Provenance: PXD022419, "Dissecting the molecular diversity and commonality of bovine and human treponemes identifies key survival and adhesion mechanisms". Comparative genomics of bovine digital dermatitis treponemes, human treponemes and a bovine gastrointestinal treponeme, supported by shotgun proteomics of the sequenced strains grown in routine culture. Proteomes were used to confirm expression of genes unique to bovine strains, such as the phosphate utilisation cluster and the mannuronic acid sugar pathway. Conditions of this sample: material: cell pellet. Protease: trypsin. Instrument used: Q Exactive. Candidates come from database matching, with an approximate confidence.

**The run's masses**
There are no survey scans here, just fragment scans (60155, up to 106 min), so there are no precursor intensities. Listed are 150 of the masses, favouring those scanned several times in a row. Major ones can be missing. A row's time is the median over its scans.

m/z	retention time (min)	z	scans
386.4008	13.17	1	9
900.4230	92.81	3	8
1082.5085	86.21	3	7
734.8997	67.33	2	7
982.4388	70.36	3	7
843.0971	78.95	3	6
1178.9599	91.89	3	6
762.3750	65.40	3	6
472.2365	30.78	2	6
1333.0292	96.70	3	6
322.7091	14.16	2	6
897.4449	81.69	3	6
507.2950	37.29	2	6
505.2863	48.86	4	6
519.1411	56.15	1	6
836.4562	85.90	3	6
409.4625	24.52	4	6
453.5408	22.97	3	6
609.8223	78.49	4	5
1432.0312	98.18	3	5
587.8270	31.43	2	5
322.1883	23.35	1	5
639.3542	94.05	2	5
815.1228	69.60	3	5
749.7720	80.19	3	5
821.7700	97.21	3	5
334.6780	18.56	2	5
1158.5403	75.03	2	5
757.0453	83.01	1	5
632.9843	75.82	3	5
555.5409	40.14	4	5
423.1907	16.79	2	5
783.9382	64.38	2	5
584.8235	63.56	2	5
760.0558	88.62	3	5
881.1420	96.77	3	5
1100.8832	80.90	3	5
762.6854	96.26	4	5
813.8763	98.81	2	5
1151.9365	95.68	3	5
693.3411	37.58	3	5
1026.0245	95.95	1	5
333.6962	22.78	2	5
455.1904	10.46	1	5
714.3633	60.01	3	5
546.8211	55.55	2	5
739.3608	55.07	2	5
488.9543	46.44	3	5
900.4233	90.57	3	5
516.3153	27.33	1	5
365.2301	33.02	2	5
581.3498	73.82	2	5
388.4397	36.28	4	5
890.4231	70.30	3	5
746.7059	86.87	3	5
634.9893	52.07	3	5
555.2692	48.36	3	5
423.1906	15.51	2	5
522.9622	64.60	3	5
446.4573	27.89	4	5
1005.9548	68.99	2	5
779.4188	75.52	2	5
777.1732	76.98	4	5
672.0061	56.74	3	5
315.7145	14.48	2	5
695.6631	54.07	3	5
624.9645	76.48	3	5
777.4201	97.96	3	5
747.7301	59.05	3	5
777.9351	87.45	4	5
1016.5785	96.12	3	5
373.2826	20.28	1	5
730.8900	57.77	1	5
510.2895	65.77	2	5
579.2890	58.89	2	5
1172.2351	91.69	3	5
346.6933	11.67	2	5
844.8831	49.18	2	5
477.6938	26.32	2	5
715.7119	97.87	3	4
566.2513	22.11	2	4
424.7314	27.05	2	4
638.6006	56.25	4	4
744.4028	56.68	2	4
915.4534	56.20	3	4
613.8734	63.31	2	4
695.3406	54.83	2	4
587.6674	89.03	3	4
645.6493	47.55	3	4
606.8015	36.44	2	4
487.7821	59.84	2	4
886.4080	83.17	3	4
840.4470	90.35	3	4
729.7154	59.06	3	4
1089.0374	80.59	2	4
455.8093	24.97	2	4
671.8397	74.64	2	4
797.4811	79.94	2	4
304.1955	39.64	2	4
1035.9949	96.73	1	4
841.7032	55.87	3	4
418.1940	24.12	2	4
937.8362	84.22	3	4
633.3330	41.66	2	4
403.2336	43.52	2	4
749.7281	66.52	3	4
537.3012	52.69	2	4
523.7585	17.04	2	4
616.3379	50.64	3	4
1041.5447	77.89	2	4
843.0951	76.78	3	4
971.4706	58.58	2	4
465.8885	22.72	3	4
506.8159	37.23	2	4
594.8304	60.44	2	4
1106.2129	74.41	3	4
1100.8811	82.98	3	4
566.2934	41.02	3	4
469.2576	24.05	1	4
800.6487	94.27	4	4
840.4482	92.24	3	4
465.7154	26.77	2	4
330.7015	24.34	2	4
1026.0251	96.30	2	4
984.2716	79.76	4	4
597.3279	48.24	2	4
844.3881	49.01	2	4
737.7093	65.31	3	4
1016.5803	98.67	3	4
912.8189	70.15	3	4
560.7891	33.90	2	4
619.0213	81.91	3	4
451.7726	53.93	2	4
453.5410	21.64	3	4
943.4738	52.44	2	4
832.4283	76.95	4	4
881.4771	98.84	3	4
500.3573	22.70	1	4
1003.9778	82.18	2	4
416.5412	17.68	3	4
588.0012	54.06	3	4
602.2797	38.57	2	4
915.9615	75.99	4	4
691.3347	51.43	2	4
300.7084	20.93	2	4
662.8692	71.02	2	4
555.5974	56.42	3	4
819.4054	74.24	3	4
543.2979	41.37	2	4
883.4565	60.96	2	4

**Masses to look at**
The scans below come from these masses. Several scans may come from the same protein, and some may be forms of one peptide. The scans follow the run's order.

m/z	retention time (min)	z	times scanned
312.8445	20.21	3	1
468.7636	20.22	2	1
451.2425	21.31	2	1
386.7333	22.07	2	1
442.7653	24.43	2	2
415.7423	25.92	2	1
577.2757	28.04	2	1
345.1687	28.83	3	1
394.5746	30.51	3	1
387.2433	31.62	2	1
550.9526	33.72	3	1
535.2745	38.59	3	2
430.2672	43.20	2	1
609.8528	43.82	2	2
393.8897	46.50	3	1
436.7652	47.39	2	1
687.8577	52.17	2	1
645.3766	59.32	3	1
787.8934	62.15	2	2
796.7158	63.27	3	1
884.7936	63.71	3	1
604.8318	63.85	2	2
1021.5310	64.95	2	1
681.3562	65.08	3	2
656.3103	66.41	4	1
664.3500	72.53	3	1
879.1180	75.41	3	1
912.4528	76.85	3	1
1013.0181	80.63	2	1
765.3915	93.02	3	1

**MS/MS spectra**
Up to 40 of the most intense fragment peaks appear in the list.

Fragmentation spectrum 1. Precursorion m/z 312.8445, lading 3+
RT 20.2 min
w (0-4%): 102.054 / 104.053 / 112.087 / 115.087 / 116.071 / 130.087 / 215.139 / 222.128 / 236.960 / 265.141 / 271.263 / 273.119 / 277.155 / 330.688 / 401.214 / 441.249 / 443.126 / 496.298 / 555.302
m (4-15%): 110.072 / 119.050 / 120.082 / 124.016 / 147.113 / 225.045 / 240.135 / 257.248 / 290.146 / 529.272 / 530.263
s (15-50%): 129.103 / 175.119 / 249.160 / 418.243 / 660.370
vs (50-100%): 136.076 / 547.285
Interpretation: IYIEKDR, very strong
Source protein: Uncharacterized protein (TPHV1_20008, A0A0B7GXX7, Treponema phagedenis)
Peaks accounted for:
  102.054 E immonium
  112.087 R-NH3 immonium
  136.076 Y immonium
  175.119 y1
  249.160 a2
  265.141 y4-H2O(2+)
  273.119 y2-NH3
  277.155 b2
  290.146 y2
  330.688 y5(2+)
  401.214 y3-NH3
  418.243 y3
  529.272 y4-H2O
  530.263 y4-NH3
  547.285 y4
  660.370 y5

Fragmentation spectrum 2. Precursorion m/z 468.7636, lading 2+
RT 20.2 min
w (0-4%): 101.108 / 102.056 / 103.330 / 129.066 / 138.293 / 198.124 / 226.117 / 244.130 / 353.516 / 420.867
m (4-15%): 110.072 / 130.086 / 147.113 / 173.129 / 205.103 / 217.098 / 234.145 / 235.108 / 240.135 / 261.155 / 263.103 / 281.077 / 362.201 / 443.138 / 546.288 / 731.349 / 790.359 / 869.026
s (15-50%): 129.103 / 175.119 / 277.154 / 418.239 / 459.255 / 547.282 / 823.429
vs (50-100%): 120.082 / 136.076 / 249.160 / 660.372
The same neutral mass as scan 1, in a different charge state and at about the same time. The peaks in common include scan 1's b2, y1, y3, y4 and y5.
Interpretation: IYIEKDR, very strong
Source protein: Uncharacterized protein (TPHV1_20008, A0A0B7GXX7, Treponema phagedenis)
Peaks accounted for:
  101.108 K immonium
  102.056 E immonium
  136.076 Y immonium
  175.119 y1
  244.130 internal KD
  249.160 a2
  277.154 b2
  418.239 y3
  547.282 y4
  660.372 y5
  823.429 y6
Another precursor seems to contribute: FDESPTNK, charge 2, m/z 469.22; its peaks: y1 147.113, y2 261.155, b2 263.103, y3 362.201, y4 459.255, y5 546.288, y7 790.359

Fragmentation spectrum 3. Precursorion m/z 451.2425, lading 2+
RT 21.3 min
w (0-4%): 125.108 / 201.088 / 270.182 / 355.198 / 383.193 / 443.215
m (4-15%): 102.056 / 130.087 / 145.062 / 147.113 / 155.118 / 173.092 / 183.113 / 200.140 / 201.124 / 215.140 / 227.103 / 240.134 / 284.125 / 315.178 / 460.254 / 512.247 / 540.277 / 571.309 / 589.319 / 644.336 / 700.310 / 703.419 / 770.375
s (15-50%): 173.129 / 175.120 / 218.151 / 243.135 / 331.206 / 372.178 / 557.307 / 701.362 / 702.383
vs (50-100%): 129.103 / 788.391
Interpretation: LSGSPEGVR, very strong
Source protein: Large ribosomal subunit protein bL25 (rplY, A0A0B7GS07, Treponema phagedenis)
Peaks accounted for:
  102.056 E immonium
  145.062 internal SG
  173.129 a2
  175.120 y1
  183.113 b2-H2O
  201.124 b2
  227.103 internal PE
  240.134 b3-H2O
  284.125 internal PEG
  383.193 internal PEGV
  460.254 y4
  540.277 y5-NH3
  557.307 y5
  644.336 y6
  701.362 y7
  770.375 y8-H2O
  788.391 y8

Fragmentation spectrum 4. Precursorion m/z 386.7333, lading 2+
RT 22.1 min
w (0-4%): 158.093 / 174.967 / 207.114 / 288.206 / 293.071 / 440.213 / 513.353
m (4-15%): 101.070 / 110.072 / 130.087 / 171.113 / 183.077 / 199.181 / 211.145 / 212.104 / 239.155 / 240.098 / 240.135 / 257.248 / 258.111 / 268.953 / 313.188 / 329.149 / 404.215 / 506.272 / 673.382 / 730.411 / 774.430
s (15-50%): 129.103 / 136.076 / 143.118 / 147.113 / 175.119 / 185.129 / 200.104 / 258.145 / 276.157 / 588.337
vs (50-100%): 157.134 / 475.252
Interpretation: ALIAQEK, strong
Source protein: Uncharacterized protein (TPHV1_20008, A0A0B7GXX7, Treponema phagedenis)
Peaks accounted for:
  101.070 Q immonium
  129.103 y1-H2O
  130.087 y1-NH3
  147.113 y1
  157.134 a2
  185.129 b2
  200.104 internal AQ
  240.098 internal QE-H2O
  258.111 internal QE
  258.145 y2-H2O
  276.157 y2
  313.188 internal IAQ
  329.149 internal AQE
  404.215 y3
  475.252 y4
  588.337 y5

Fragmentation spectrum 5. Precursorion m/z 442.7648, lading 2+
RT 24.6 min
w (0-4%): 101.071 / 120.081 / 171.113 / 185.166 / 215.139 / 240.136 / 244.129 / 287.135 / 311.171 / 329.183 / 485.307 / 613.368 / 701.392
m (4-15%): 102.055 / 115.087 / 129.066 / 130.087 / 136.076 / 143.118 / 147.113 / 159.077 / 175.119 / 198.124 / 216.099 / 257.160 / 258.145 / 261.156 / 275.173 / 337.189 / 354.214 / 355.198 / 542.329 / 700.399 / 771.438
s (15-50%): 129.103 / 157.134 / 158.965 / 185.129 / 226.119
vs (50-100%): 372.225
Interpretation: IASAGLPQK, very strong
Source protein: Zinc transport system ATP-binding protein TroB (troB, A0A0B7GVQ2, Treponema phagedenis)
Peaks accounted for:
  101.071 Q immonium
  129.066 internal AG
  129.103 y1-H2O
  130.087 y1-NH3
  143.118 internal GL-CO
  147.113 y1
  157.134 a2
  159.077 internal AS
  171.113 internal GL
  185.129 b2
  198.124 internal PQ-CO
  216.099 internal SAG
  226.119 internal PQ
  257.160 y2-H2O
  258.145 y2-NH3
  275.173 y2
  287.135 internal ASAG
  329.183 internal SAGL
  354.214 y3-H2O
  355.198 y3-NH3
  372.225 y3
  485.307 y4
  542.329 y5
  613.368 y6
  700.399 y7
  771.438 y8

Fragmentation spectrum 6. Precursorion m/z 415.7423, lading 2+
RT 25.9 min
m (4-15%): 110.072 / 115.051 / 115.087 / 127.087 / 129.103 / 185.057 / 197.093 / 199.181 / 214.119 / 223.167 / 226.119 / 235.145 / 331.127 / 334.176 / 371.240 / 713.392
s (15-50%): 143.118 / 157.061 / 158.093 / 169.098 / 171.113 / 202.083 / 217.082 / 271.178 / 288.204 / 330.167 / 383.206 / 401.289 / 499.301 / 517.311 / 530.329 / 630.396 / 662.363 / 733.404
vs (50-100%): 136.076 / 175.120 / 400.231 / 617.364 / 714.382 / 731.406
Interpretation: VNSEIIR, very strong
Source protein: Xanthine dehydrogenase family protein molybdopterin-binding subunit (FUT82_16260, A0AAE6IWP8, Treponema phagedenis)
Peaks accounted for:
  158.093 y1-NH3
  175.120 y1
  197.093 b2-NH3
  202.083 internal NS
  214.119 b2
  217.082 internal SE
  271.178 y2-NH3
  288.204 y2
  330.167 internal SEI
  331.127 internal NSE
  401.289 y3
  530.329 y4
  617.364 y5
  713.392 y6-H2O
  714.382 y6-NH3
  731.406 y6

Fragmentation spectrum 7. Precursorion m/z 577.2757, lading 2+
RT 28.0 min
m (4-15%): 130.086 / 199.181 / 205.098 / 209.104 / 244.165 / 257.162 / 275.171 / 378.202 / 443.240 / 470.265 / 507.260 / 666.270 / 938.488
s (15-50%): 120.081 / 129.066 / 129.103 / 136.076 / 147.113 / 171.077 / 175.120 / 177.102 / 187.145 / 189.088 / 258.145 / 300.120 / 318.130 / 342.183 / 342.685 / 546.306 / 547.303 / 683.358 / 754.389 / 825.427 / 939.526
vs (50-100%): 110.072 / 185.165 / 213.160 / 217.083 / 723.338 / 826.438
Interpretation: TDTISETMQK, very strong
Source protein: Xanthine dehydrogenase family protein molybdopterin-binding subunit (FUT82_16260, A0AAE6IWP8, Treponema phagedenis)
Peaks accounted for:
  129.103 y1-H2O
  130.086 y1-NH3
  147.113 y1
  189.088 a2
  217.083 b2
  257.162 y2-H2O
  258.145 y2-NH3
  275.171 y2
  300.120 b3-H2O
  318.130 b3
  507.260 y4
  723.338 y6

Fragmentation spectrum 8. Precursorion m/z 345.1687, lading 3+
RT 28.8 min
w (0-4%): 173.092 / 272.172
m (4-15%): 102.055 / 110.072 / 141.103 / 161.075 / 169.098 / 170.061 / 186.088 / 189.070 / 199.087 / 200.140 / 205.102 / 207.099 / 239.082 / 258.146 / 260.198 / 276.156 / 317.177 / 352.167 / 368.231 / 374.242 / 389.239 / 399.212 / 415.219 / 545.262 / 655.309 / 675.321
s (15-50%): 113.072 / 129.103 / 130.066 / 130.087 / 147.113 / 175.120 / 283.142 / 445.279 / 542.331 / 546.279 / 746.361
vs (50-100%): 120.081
Interpretation: VGMAEFSHR, very strong
Source protein: Zinc transport system ATP-binding protein TroB (troB, A0A0B7GVQ2, Treponema phagedenis)
Peaks accounted for:
  102.055 E immonium
  110.072 H immonium
  120.081 F immonium
  129.103 a2
  175.120 y1
  399.212 y3
  546.279 y4
  675.321 y5
  746.361 y6

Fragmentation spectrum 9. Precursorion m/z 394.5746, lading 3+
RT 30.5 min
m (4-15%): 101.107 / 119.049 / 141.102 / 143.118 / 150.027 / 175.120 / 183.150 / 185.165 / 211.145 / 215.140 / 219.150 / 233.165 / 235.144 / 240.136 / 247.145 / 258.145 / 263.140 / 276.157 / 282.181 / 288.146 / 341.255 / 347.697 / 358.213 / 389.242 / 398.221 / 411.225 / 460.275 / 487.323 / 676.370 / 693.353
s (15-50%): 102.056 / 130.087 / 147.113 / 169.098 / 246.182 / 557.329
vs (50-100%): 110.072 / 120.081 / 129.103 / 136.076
Interpretation: KVFIHPALEK, very strong
Source protein: AAA family ATPase (FUT82_07775, A0A0B7GPG1, Treponema phagedenis)
Peaks accounted for:
  101.107 a1
  102.056 E immonium
  110.072 H immonium
  120.081 F immonium
  129.103 y1-H2O
  130.087 y1-NH3
  141.102 internal PA-CO
  147.113 y1
  169.098 internal PA
  211.145 b2-NH3
  219.150 internal VF-CO
  247.145 internal VF
  258.145 y2-H2O
  276.157 y2
  282.181 internal PAL
  347.697 y6(2+)
  358.213 b3-NH3
  389.242 y3
  398.221 internal FIH
  411.225 internal PALE
  460.275 y4
  557.329 y5
  676.370 y6-H2O

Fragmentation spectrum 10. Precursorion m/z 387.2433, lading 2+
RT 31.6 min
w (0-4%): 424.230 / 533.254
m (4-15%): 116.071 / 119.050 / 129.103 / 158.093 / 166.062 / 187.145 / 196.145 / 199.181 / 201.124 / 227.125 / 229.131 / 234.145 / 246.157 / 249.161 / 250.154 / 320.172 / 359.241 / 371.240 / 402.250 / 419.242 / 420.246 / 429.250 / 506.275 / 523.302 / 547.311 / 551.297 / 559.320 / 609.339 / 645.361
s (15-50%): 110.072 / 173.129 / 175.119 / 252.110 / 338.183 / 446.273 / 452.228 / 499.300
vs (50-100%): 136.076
Interpretation: IIVDVSK, strong
Source protein: Large ribosomal subunit protein bL25 (rplY, A0A0B7GS07, Treponema phagedenis)
Peaks accounted for:
  129.103 y1-H2O
  199.181 a2
  234.145 y2
  547.311 y5
Another precursor seems to contribute: SIHNVYSLAR, charge 3, m/z 387.21; its peaks: y1 175.119, b2 201.124, y2 246.157, b3 338.183, y3 359.241, y4 446.273, b4 452.228, b5 551.297, y5 609.339

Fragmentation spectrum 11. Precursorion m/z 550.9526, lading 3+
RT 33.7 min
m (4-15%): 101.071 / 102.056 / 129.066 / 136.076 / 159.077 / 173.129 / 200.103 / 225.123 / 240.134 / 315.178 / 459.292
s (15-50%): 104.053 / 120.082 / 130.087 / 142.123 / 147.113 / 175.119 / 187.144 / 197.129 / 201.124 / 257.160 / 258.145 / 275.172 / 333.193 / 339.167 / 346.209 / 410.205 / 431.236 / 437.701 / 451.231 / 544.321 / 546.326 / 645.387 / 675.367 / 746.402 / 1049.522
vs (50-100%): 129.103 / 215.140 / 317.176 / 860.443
Interpretation: ITGSDKDASMVSLAQK, very strong
Source protein: Uncharacterized protein (TPHV1_20008, A0A0B7GXX7, Treponema phagedenis)
Peaks accounted for:
  101.071 Q immonium
  104.053 M immonium
  129.103 y1-H2O
  130.087 y1-NH3
  147.113 y1
  187.144 a2
  197.129 b2-H2O
  215.140 b2
  257.160 y2-H2O
  258.145 y2-NH3
  275.172 y2
  346.209 y3
  459.292 y4
  546.326 y5
  1049.522 y10
Another precursor seems to contribute: EINAMIQQR, charge 2, m/z 551.79; its peaks: y1 175.119, y3 431.236, y4 544.321, y5 675.367, y6 746.402, y7 860.443

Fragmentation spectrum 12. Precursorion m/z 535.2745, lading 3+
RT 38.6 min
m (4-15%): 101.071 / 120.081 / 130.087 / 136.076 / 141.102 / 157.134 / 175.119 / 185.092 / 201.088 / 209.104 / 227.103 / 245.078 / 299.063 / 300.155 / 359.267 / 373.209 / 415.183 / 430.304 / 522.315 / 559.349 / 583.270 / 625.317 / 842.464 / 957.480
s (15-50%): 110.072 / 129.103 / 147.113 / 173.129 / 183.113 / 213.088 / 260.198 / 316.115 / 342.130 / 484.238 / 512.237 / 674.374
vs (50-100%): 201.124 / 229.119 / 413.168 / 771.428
Interpretation: AHVC[+57.0215]LDLSGEPLHR, weak
Source protein: Uncharacterized protein (TPHV1_20008, A0A0B7GXX7, Treponema phagedenis), if the peptide is right
Peaks accounted for:
  110.072 H immonium
  175.119 y1
  209.104 b2
  522.315 y4
Another precursor seems to contribute: LDAPDEAVIK, charge 2, m/z 535.79; its peaks: y1 147.113, b2 229.119, y2 260.198, b3 300.155, y3 359.267, y4 430.304, b5 512.237, y6 674.374, y7 771.428, y8 842.464

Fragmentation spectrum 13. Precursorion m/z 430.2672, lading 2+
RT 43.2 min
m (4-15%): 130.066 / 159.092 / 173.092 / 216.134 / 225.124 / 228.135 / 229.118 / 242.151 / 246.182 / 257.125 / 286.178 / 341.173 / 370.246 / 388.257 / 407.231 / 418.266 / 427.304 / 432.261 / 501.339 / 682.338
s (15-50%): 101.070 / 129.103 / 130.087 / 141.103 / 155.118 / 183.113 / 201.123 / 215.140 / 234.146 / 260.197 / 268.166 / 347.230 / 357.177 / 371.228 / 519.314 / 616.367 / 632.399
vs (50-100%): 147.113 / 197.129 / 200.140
Interpretation: NIITALSK, very strong
Source protein: Xanthine dehydrogenase family protein molybdopterin-binding subunit (FUT82_16260, A0AAE6IWP8, Treponema phagedenis)
Peaks accounted for:
  129.103 y1-H2O
  130.087 y1-NH3
  147.113 y1
  173.092 internal TA
  197.129 internal IT-H2O
  200.140 a2
  201.123 y4-NH3(2+)
  215.140 internal IT
  216.134 y2-H2O
  228.135 b2
  234.146 y2
  268.166 internal ITA-H2O
  286.178 internal ITA
  347.230 y3
  418.266 y4
  519.314 y5
  632.399 y6

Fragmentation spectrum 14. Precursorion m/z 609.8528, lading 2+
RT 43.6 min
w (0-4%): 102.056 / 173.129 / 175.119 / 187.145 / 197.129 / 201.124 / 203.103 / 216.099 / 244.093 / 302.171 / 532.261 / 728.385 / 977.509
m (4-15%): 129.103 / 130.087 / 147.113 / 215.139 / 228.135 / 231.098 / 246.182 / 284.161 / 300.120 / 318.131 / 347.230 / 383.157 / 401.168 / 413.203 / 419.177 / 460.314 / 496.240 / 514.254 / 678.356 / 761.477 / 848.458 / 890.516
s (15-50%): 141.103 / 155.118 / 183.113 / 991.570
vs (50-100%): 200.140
Interpretation: NITESTIITVK, very strong
Source protein: Large ribosomal subunit protein bL25 (rplY, A0A0B7GS07, Treponema phagedenis)
Peaks accounted for:
  102.056 E immonium
  129.103 y1-H2O
  130.087 y1-NH3
  147.113 y1
  173.129 internal TV-CO
  183.113 internal TV-H2O
  187.145 internal IT-CO
  197.129 internal IT-H2O
  200.140 a2
  201.124 internal TV
  203.103 internal TE-CO
  215.139 internal IT
  228.135 b2
  231.098 internal TE
  246.182 y2
  284.161 internal STI-H2O
  300.120 internal TES-H2O
  302.171 internal STI
  318.131 internal TES
  347.230 y3
  419.177 internal TEST
  460.314 y4
  761.477 y7
  890.516 y8
  991.570 y9

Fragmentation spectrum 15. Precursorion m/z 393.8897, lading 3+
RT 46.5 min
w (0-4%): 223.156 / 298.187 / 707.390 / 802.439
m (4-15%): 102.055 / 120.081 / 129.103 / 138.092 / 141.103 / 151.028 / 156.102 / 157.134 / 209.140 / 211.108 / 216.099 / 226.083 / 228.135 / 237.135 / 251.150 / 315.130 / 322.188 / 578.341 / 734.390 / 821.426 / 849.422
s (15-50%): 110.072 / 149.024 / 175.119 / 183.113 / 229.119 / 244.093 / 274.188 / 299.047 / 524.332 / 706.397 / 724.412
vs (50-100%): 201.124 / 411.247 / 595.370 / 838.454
Interpretation: LDLNEALHVR, very strong
Source protein: Large ribosomal subunit protein bL25 (rplY, A0A0B7GS07, Treponema phagedenis)
Peaks accounted for:
  102.055 E immonium
  110.072 H immonium
  175.119 y1
  201.124 a2
  209.140 internal HV-CO
  211.108 b2-H2O
  216.099 internal NE-CO
  223.156 internal LH-CO
  226.083 internal NE-H2O
  228.135 internal LN
  229.119 b2
  237.135 internal HV
  244.093 internal NE
  251.150 internal LH
  274.188 y2
  298.187 y5(2+)
  315.130 internal NEA
  322.188 internal ALH
  411.247 y3
  524.332 y4
  578.341 y5-NH3
  595.370 y5
  706.397 y6-H2O
  707.390 y6-NH3
  724.412 y6
  821.426 y7-NH3
  838.454 y7

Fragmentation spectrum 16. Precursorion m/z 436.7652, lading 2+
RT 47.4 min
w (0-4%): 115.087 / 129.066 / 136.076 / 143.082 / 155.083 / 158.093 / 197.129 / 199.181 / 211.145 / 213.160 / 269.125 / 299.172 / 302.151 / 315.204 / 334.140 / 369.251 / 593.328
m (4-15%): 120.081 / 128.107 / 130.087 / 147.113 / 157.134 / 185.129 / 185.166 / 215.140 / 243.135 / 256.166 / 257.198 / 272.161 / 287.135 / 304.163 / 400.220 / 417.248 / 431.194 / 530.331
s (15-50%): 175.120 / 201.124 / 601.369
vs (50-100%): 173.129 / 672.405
Interpretation: SLAALIER, very strong
Source protein: AAA family ATPase (FUT82_07775, A0A0B7GPG1, Treponema phagedenis)
Peaks accounted for:
  115.087 internal AA-CO
  143.082 internal AA
  157.134 internal LA-CO
  158.093 y1-NH3
  173.129 a2
  175.120 y1
  185.129 internal LA
  201.124 b2
  215.140 internal IE-CO
  243.135 internal IE
  256.166 internal LAA
  272.161 b3
  287.135 y2-NH3
  304.163 y2
  369.251 internal LAAL
  400.220 y3-NH3
  417.248 y3
  530.331 y4
  601.369 y5
  672.405 y6

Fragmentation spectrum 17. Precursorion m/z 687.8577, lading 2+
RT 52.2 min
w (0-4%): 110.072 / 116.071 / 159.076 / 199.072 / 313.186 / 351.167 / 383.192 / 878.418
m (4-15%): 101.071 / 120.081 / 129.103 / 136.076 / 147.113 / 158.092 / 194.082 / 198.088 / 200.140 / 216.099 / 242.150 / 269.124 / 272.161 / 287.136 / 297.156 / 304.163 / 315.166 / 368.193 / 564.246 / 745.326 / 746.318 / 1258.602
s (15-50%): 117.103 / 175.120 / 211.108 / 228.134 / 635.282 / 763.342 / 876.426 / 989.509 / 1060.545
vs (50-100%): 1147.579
Interpretation: VQSALLQAMEER, very strong
Source protein: AAA family ATPase (FUT82_07775, A0A0B7GPG1, Treponema phagedenis)
Peaks accounted for:
  101.071 Q immonium
  158.092 y1-NH3
  159.076 internal SA
  175.120 y1
  198.088 internal QS-H2O
  200.140 a2
  211.108 b2-NH3
  216.099 internal QS
  228.134 b2
  242.150 internal LQ
  272.161 internal SAL
  287.136 y2-NH3
  297.156 b3-H2O
  304.163 y2
  313.186 internal LQA
  315.166 b3
  368.193 b4-H2O
  564.246 y4
  635.282 y5
  745.326 y6-H2O
  746.318 y6-NH3
  763.342 y6
  876.426 y7
  989.509 y8
  1060.545 y9
  1147.579 y10
  1258.602 y11-NH3

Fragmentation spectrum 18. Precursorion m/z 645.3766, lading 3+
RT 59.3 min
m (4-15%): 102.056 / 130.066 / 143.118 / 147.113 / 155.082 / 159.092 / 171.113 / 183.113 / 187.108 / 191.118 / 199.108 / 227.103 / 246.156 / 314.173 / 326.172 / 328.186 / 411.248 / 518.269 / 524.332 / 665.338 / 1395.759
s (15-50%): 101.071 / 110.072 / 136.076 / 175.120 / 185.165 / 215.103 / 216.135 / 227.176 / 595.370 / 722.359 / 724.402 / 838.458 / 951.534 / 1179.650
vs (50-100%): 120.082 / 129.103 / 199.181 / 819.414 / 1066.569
Compared with scan 15, this peptide measures about 754.46 Da heavier. The peaks in common include that scan's y1, y3, y4, y5 and y7.
Interpretation: IIVDVSKLDLNEALHVR, very strong
Source protein: Large ribosomal subunit protein bL25 (rplY, A0A0B7GS07, Treponema phagedenis)
Peaks accounted for:
  102.056 E immonium
  110.072 H immonium
  175.120 y1
  187.108 internal VS
  199.181 a2
  215.103 internal VD
  216.135 internal SK
  227.176 b2
  314.173 internal VDV
  328.186 internal IVD
  411.248 y3
  524.332 y4
  595.370 y5
  838.458 y7
  951.534 y8
  1066.569 y9
  1179.650 y10
Another precursor seems to contribute: FAQPEVGLGITPGFGGTQR, charge 3, m/z 644.67; its peaks: y5 518.269, y6 665.338, y7 722.359, y8 819.414

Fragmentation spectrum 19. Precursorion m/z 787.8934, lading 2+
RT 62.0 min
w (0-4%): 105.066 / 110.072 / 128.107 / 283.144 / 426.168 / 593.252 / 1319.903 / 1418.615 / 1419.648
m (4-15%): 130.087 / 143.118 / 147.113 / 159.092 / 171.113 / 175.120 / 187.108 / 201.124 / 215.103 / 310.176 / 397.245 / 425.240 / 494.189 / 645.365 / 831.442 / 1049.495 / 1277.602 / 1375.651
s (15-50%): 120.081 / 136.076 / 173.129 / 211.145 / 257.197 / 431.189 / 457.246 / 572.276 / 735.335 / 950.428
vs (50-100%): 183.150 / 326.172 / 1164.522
Interpretation: SIPIDVSQYDFYK, very strong
Source protein: Large ribosomal subunit protein bL25 (rplY, A0A0B7GS07, Treponema phagedenis)
Peaks accounted for:
  120.081 F immonium
  130.087 y1-NH3
  136.076 Y immonium
  147.113 y1
  173.129 a2
  183.150 internal IP-CO
  187.108 internal VS
  201.124 b2
  211.145 internal IP
  215.103 internal DV
  310.176 y2
  326.172 internal PID
  425.240 internal PIDV
  426.168 internal YDF
  457.246 y3
  494.189 internal SQYD
  572.276 y4
  735.335 y5
  950.428 y7
  1049.495 y8
  1164.522 y9
  1277.602 y10

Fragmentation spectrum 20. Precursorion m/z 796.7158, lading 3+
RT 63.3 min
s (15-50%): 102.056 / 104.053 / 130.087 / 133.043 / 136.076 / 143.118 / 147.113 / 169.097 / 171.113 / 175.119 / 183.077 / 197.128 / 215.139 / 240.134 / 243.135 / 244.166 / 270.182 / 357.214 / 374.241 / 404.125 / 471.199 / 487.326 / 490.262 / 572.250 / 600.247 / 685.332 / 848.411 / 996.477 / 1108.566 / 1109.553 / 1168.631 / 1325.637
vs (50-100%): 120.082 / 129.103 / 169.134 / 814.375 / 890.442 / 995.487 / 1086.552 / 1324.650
Interpretation: TPAAC[+57.0215]AIELEMDPVC[+57.0215]QDIQVK, strong
Source protein: Xanthine dehydrogenase family protein molybdopterin-binding subunit (FUT82_16260, A0AAE6IWP8, Treponema phagedenis)
Peaks accounted for:
  102.056 E immonium
  104.053 M immonium
  129.103 y1-H2O
  130.087 y1-NH3
  133.043 C(cam) immonium
  147.113 y1
  171.113 a2
  240.134 internal PAA
  244.166 y4(2+)
  357.214 y3-NH3
  374.241 y3
  404.125 internal C[+57.0215]QD
  471.199 internal PAAC[+57.0215]A
  487.326 y4
  572.250 b6
  600.247 internal PVC[+57.0215]QD
  685.332 b7
  814.375 b8
  890.442 y7
  1086.552 y9
Another precursor seems to contribute: GLVSEIFTQESIDR, charge 2, m/z 797.41; its peaks: y1 175.119, b3 270.182, y4 490.262, y7 848.411, y9 1108.566

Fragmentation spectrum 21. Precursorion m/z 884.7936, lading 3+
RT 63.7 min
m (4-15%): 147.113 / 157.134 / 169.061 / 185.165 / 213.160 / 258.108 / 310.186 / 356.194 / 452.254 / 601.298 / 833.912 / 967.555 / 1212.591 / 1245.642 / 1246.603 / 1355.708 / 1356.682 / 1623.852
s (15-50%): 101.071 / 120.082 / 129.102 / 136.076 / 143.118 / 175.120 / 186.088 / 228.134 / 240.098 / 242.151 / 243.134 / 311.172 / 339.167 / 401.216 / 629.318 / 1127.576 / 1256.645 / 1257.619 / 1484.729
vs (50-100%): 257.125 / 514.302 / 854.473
Interpretation: QGAVLEAGLTDIEVEC[+57.0215]LPKDLPER, very strong
Source protein: Large ribosomal subunit protein bL25 (rplY, A0A0B7GS07, Treponema phagedenis)
Peaks accounted for:
  101.071 a1
  169.061 b2-NH3
  175.120 y1
  185.165 internal VL-CO
  186.088 b2
  213.160 internal VL
  228.134 internal GAV
  240.098 b3-NH3
  242.151 internal AGL
  243.134 internal LE
  257.125 b3
  258.108 internal EAG
  339.167 b4-NH3
  356.194 b4
  401.216 y3
  452.254 b5-NH3
  514.302 y4
  629.318 y5
  854.473 y7
  967.555 y8
  1127.576 y9
  1256.645 y10
  1355.708 y11
  1484.729 y12

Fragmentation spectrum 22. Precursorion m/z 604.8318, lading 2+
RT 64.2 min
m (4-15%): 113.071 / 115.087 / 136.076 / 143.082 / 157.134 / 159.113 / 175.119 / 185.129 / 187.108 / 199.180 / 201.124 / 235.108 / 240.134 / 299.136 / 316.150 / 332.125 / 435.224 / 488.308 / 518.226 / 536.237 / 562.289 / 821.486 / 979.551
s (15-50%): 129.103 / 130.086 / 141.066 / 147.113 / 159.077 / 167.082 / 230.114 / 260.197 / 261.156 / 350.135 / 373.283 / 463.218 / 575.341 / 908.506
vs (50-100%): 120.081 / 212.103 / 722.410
Interpretation: ASAASVFSDLLK, very strong
Source protein: Xanthine dehydrogenase family protein molybdopterin-binding subunit (FUT82_16260, A0AAE6IWP8, Treponema phagedenis)
Peaks accounted for:
  115.087 internal AA-CO
  120.081 F immonium
  129.103 y1-H2O
  130.086 y1-NH3
  141.066 b2-H2O
  143.082 internal AA
  147.113 y1
  159.077 b2
  159.113 internal SV-CO
  187.108 internal SV
  212.103 b3-H2O
  230.114 b3
  235.108 internal FS
  260.197 y2
  316.150 internal SDL
  332.125 internal FSD-H2O
  350.135 internal FSD
  373.283 y3
  463.218 internal FSDL
  488.308 y4
  575.341 y5
  722.410 y6
  821.486 y7
  908.506 y8
  979.551 y9

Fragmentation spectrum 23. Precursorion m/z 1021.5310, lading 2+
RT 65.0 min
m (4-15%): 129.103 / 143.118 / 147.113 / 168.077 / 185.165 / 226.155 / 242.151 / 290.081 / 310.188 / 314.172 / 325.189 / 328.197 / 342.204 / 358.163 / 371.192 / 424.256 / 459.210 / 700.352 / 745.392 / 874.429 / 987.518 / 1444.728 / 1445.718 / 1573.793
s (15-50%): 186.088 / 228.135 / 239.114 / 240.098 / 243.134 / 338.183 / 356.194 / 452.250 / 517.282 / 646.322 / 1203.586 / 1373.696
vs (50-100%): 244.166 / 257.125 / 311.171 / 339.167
Compared with scan 21, this peptide measures about 610.31 Da lighter. Shared peaks include scan 21's b2, b3 and b4. Moved by the same mass: that scan's y7 to 244.166 (y2 here), y10 to 646.322 (y5 here), y11 to 745.392 (y6 here), y12 to 874.429 (y7 here).
Interpretation: QGAVLEAGLTDIEVEC[+57.0215]LPK, very strong
Source protein: Large ribosomal subunit protein bL25 (rplY, A0A0B7GS07, Treponema phagedenis)
Peaks accounted for:
  129.103 y1-H2O
  147.113 y1
  168.077 b2-H2O
  186.088 b2
  226.155 y2-H2O
  228.135 internal GAV
  239.114 b3-H2O
  240.098 b3-NH3
  242.151 internal AGL
  243.134 internal LE
  244.166 y2
  257.125 b3
  290.081 internal EC[+57.0215]
  314.172 internal LEA
  328.197 a4
  338.183 b4-H2O
  339.167 b4-NH3
  342.204 internal VLE
  356.194 b4
  358.163 internal DIE
  371.192 internal LEAG
  452.250 b5-NH3
  459.210 internal TDIE
  517.282 y4
  646.322 y5
  745.392 y6
  874.429 y7
  987.518 y8
  1203.586 y10
  1373.696 y12
  1444.728 y13
  1573.793 y14

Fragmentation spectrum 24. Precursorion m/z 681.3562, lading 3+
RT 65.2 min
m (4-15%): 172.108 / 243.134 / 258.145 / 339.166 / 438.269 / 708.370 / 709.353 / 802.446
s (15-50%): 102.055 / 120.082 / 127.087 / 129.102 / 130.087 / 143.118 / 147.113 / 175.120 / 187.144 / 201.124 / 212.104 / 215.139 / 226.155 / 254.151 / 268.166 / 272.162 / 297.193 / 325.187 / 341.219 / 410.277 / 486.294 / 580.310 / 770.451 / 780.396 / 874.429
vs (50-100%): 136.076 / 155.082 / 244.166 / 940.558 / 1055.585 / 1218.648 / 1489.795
The same neutral mass as scan 23, in a different charge state and at about the same time. Shared peaks include scan 23's y1, y2 and y7.
Interpretation: QGAVLEAGLTDIEVEC[+57.0215]LPK, weak
Source protein: Large ribosomal subunit protein bL25 (rplY, A0A0B7GS07, Treponema phagedenis), if the peptide is right
Peaks accounted for:
  102.055 E immonium
  129.102 y1-H2O
  130.087 y1-NH3
  147.113 y1
  226.155 y2-H2O
  244.166 y2
  339.166 b4-NH3
  580.310 b6-H2O
  708.370 b8-H2O
  709.353 b8-NH3
  874.429 y7
Another precursor seems to contribute: LGPGLIGTIYDGIQRPLEK, charge 3, m/z 680.72; its peaks: b3 268.166, b4 325.187, b5 438.269, y4 486.294, y6 770.451, y8 940.558, y9 1055.585, y10 1218.648, y13 1489.795

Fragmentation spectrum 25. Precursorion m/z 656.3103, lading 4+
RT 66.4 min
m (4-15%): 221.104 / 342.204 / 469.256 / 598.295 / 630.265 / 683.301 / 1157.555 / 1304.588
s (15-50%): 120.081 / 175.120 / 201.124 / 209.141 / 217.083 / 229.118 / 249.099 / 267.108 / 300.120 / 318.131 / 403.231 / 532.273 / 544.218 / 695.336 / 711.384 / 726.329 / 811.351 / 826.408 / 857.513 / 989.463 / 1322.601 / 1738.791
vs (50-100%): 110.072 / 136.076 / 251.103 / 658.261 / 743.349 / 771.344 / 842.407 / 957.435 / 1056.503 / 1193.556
Interpretation: DYQHNIITDTVEHVDFYEVER, very strong
Source protein: Large ribosomal subunit protein bL25 (rplY, A0A0B7GS07, Treponema phagedenis)
Peaks accounted for:
  110.072 H immonium
  120.081 F immonium
  136.076 Y immonium
  175.120 y1
  201.124 internal TV
  217.083 internal TD
  229.118 internal VE
  249.099 internal EH-H2O
  251.103 a2
  267.108 internal EH
  300.120 internal TDT-H2O
  318.131 internal TDT
  403.231 y3
  532.273 y4
  544.218 b4
  630.265 a5
  658.261 b5
  695.336 y5
  743.349 a6
  771.344 b6
  842.407 y6
  957.435 y7
  1056.503 y8
  1193.556 y9
  1304.588 y10-H2O
  1322.601 y10
  1738.791 y14
Another precursor seems to contribute: KYMDC[+57.0215]LPAYDLEFFR, charge 3, m/z 656.64; its peaks: y3 469.256, y5 711.384, b6 811.351, y6 826.408

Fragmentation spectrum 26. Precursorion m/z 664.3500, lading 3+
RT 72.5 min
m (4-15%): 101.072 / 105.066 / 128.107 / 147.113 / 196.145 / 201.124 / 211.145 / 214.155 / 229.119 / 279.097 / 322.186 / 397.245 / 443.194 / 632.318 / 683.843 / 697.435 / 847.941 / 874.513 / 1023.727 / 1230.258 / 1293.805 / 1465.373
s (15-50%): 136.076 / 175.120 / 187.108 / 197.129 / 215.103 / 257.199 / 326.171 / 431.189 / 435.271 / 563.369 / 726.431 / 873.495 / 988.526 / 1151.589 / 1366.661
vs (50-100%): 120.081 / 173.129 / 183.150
Against scan 19, the neutral mass is about 416.26 Da heavier. Shared peaks include that scan's b2. Moved by the same mass: scan 19's y1 to 563.369 (y4 here), y2 to 726.431 (y5 here), y3 to 873.495 (y6 here), y4 to 988.526 (y7 here), y5 to 1151.589 (y8 here).
Interpretation: SIPIDVSQYDFYKLFR, very strong
Source protein: Large ribosomal subunit protein bL25 (rplY, A0A0B7GS07, Treponema phagedenis)
Peaks accounted for:
  101.072 Q immonium
  120.081 F immonium
  136.076 Y immonium
  173.129 a2
  175.120 y1
  183.150 internal IP-CO
  187.108 internal VS
  201.124 b2
  211.145 internal IP
  215.103 internal DV
  229.119 internal ID
  279.097 internal YD
  322.186 y2
  326.171 internal PID
  435.271 y3
  563.369 y4
  683.843 y10(2+)
  726.431 y5
  873.495 y6
  988.526 y7
  1151.589 y8
  1366.661 y10

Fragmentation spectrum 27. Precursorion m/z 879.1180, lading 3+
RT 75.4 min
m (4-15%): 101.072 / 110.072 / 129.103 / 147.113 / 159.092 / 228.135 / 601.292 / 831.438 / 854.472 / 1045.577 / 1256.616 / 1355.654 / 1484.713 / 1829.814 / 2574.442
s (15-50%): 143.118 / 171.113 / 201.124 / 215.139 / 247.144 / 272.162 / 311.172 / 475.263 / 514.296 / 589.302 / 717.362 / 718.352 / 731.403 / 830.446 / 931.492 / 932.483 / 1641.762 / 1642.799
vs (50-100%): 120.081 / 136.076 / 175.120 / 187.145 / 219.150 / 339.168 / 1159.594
Compared with scan 21, this peptide measures about 17.03 Da lighter. Recurring here: scan 21's y1, y4, y7 and y12. Shifted by that mass: that scan's b4 to 339.168.
Interpretation: [-17.0265]-QGAVLEAGLTDIEVEC[+57.0215]LPKDLPER, strong
Source protein: Large ribosomal subunit protein bL25 (rplY, A0A0B7GS07, Treponema phagedenis)
Peaks accounted for:
  101.072 Q immonium
  175.120 y1
  311.172 a4
  339.168 b4
  514.296 y4
  854.472 y7
  1256.616 y10
  1484.713 y12
Another precursor seems to contribute: FVAETMLNQLDNVDLTIQNSGGVR, charge 3, m/z 878.78; its peaks: b2 247.144, y5 475.263, y6 589.302, y7 717.362, y8 830.446, y9 931.492

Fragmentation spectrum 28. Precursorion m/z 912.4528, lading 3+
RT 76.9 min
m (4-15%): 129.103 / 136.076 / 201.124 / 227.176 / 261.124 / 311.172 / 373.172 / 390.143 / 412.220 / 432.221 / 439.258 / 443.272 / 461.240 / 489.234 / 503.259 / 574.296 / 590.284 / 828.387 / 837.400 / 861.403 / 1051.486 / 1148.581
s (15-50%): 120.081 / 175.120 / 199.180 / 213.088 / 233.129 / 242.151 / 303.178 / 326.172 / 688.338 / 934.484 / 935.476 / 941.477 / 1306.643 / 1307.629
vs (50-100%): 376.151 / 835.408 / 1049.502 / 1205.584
Interpretation: IQC[+57.0215]TPDLLPYDITGVDVFNAAEQR, very strong
Source protein: AAA family ATPase (FUT82_07775, A0A0B7GPG1, Treponema phagedenis)
Peaks accounted for:
  120.081 F immonium
  136.076 Y immonium
  175.120 y1
  199.180 internal LL-CO
  213.088 internal PD
  227.176 internal LL
  233.129 internal PY-CO
  242.151 b2
  261.124 internal PY
  303.178 y2
  326.172 internal PDL
  373.172 internal TGVD
  376.151 internal PYD
  390.143 internal QC[+57.0215]T
  432.221 y3
  439.258 internal PDLL
  461.240 internal VDVF
  489.234 internal LPYD
  503.259 y4
  574.296 y5
  590.284 internal PYDIT
  688.338 y6
  828.387 b7
  835.408 y7
  934.484 y8
  941.477 b8
  1049.502 y9
  1148.581 y10
  1205.584 y11
  1306.643 y12

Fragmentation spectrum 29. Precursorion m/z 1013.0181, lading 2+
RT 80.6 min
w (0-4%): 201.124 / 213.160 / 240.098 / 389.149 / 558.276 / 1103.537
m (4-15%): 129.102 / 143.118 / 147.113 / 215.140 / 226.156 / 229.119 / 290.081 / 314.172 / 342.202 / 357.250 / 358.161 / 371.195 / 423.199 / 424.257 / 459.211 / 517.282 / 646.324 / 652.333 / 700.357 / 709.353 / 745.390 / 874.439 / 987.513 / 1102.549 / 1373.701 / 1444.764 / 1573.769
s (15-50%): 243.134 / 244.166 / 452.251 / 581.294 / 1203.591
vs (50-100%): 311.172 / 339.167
Compared with scan 23, the neutral mass is about 17.03 Da lighter. Shared peaks include that scan's y4, y5, y6, y7, y8, y10, y12 and y14. Shifted by that mass: that scan's b3 to 240.098, b4 to 339.167.
Interpretation: [-17.0265]-QGAVLEAGLTDIEVEC[+57.0215]LPK, very strong
Source protein: Large ribosomal subunit protein bL25 (rplY, A0A0B7GS07, Treponema phagedenis)
Peaks accounted for:
  129.102 y1-H2O
  147.113 y1
  201.124 internal DI-CO
  213.160 internal VL
  215.140 internal LT
  226.156 y2-H2O
  229.119 internal DI
  240.098 b3
  243.134 internal LE
  244.166 y2
  290.081 internal EC[+57.0215]
  311.172 a4
  314.172 internal LEA
  339.167 b4
  342.202 internal VLE
  357.250 y3
  358.161 internal DIE
  371.195 internal LEAG
  389.149 internal VEC[+57.0215]
  424.257 a5
  452.251 b5
  459.211 internal TDIE
  517.282 y4
  581.294 b6
  646.324 y5
  652.333 b7
  709.353 b8
  745.390 y6
  874.439 y7
  987.513 y8
  1102.549 y9
  1203.591 y10
  1373.701 y12
  1573.769 y14

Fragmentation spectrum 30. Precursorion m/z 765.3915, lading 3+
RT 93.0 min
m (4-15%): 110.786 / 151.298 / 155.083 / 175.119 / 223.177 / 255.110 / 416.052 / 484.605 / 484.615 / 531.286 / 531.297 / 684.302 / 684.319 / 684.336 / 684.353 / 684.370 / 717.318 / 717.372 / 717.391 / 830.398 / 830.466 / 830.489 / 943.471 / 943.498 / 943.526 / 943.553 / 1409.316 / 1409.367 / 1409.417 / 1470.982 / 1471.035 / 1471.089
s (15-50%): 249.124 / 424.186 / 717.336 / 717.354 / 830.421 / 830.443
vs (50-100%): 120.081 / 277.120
Interpretation: FEFMPGPVFADILLADELNR, strong
Source protein: AAA family ATPase (FUT82_07775, A0A0B7GPG1, Treponema phagedenis)
Peaks accounted for:
  120.081 F immonium
  155.083 internal PG
  175.119 y1
  249.124 a2
  277.120 b2
  424.186 b3
  531.286 y4
  717.354 y6
  830.443 y7
  943.526 y8

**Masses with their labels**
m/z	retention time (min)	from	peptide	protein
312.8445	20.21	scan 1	IYIEKDR	Uncharacterized protein (A0A0B7GXX7)
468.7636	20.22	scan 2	IYIEKDR	Uncharacterized protein (A0A0B7GXX7)
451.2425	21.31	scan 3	LSGSPEGVR	rplY
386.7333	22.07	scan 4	ALIAQEK	Uncharacterized protein (A0A0B7GXX7)
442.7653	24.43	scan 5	IASAGLPQK	troB
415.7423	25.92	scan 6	VNSEIIR	Xanthine dehydrogenase family protein molybdopterin-binding subunit (A0AAE6IWP8)
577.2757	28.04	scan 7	TDTISETMQK	Xanthine dehydrogenase family protein molybdopterin-binding subunit (A0AAE6IWP8)
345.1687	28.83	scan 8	VGMAEFSHR	troB
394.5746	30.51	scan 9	KVFIHPALEK	AAA family ATPase (A0A0B7GPG1)
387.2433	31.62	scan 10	IIVDVSK	rplY
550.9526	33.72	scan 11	ITGSDKDASMVSLAQK	Uncharacterized protein (A0A0B7GXX7)
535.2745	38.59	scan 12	AHVC[+57.0215]LDLSGEPLHR (uncertain)	Uncharacterized protein (A0A0B7GXX7), if the peptide is right
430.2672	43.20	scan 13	NIITALSK	Xanthine dehydrogenase family protein molybdopterin-binding subunit (A0AAE6IWP8)
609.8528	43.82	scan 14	NITESTIITVK	rplY
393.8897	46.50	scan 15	LDLNEALHVR	rplY
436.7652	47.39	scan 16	SLAALIER	AAA family ATPase (A0A0B7GPG1)
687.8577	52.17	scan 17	VQSALLQAMEER	AAA family ATPase (A0A0B7GPG1)
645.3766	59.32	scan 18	IIVDVSKLDLNEALHVR	rplY
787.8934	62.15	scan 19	SIPIDVSQYDFYK	rplY
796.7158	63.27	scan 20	TPAAC[+57.0215]AIELEMDPVC[+57.0215]QDIQVK	Xanthine dehydrogenase family protein molybdopterin-binding subunit (A0AAE6IWP8)
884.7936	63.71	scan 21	QGAVLEAGLTDIEVEC[+57.0215]LPKDLPER	rplY
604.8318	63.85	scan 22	ASAASVFSDLLK	Xanthine dehydrogenase family protein molybdopterin-binding subunit (A0AAE6IWP8)
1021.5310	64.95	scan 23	QGAVLEAGLTDIEVEC[+57.0215]LPK	rplY
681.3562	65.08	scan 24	QGAVLEAGLTDIEVEC[+57.0215]LPK (uncertain)	rplY, if the peptide is right
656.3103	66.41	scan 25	DYQHNIITDTVEHVDFYEVER	rplY
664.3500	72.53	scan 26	SIPIDVSQYDFYKLFR	rplY
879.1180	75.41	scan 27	[-17.0265]-QGAVLEAGLTDIEVEC[+57.0215]LPKDLPER	rplY
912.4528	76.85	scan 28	IQC[+57.0215]TPDLLPYDITGVDVFNAAEQR	AAA family ATPase (A0A0B7GPG1)
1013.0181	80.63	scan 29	[-17.0265]-QGAVLEAGLTDIEVEC[+57.0215]LPK	rplY
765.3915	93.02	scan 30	FEFMPGPVFADILLADELNR	AAA family ATPase (A0A0B7GPG1)

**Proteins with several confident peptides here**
- Scans 1, 2, 4 and 11: 3 peptides of Uncharacterized protein (TPHV1_20008, A0A0B7GXX7, Treponema phagedenis). These scans cover residues 161-167, 257-263 and 278-293 of its 410 residues. Scan 12 may belong here too.
- Scans 3, 10, 14, 15, 18, 19, 21, 23, 25, 26, 27 and 29: 10 peptides of Large ribosomal subunit protein bL25 (rplY, A0A0B7GS07, Treponema phagedenis). These scans cover residues 39-65, 78-98 and 110-159 of its 211 residues. Scan 24 may belong here too.
- Scans 5 and 8: 2 peptides of Zinc transport system ATP-binding protein TroB (troB, A0A0B7GVQ2, Treponema phagedenis). These scans cover residues 156-164 and 268-276 of its 281 residues.
- Scans 6, 7, 13, 20 and 22: 5 peptides of Xanthine dehydrogenase family protein molybdopterin-binding subunit (FUT82_16260, A0AAE6IWP8, Treponema phagedenis). These scans cover residues 366-377, 447-456, 544-564 and 588-602 of its 686 residues.
- Scans 9, 16, 17, 28 and 30: 5 peptides of AAA family ATPase (FUT82_07775, A0A0B7GPG1, Treponema phagedenis). These scans cover residues 54-61, 71-114, 119-130 and 218-227 of its 322 residues.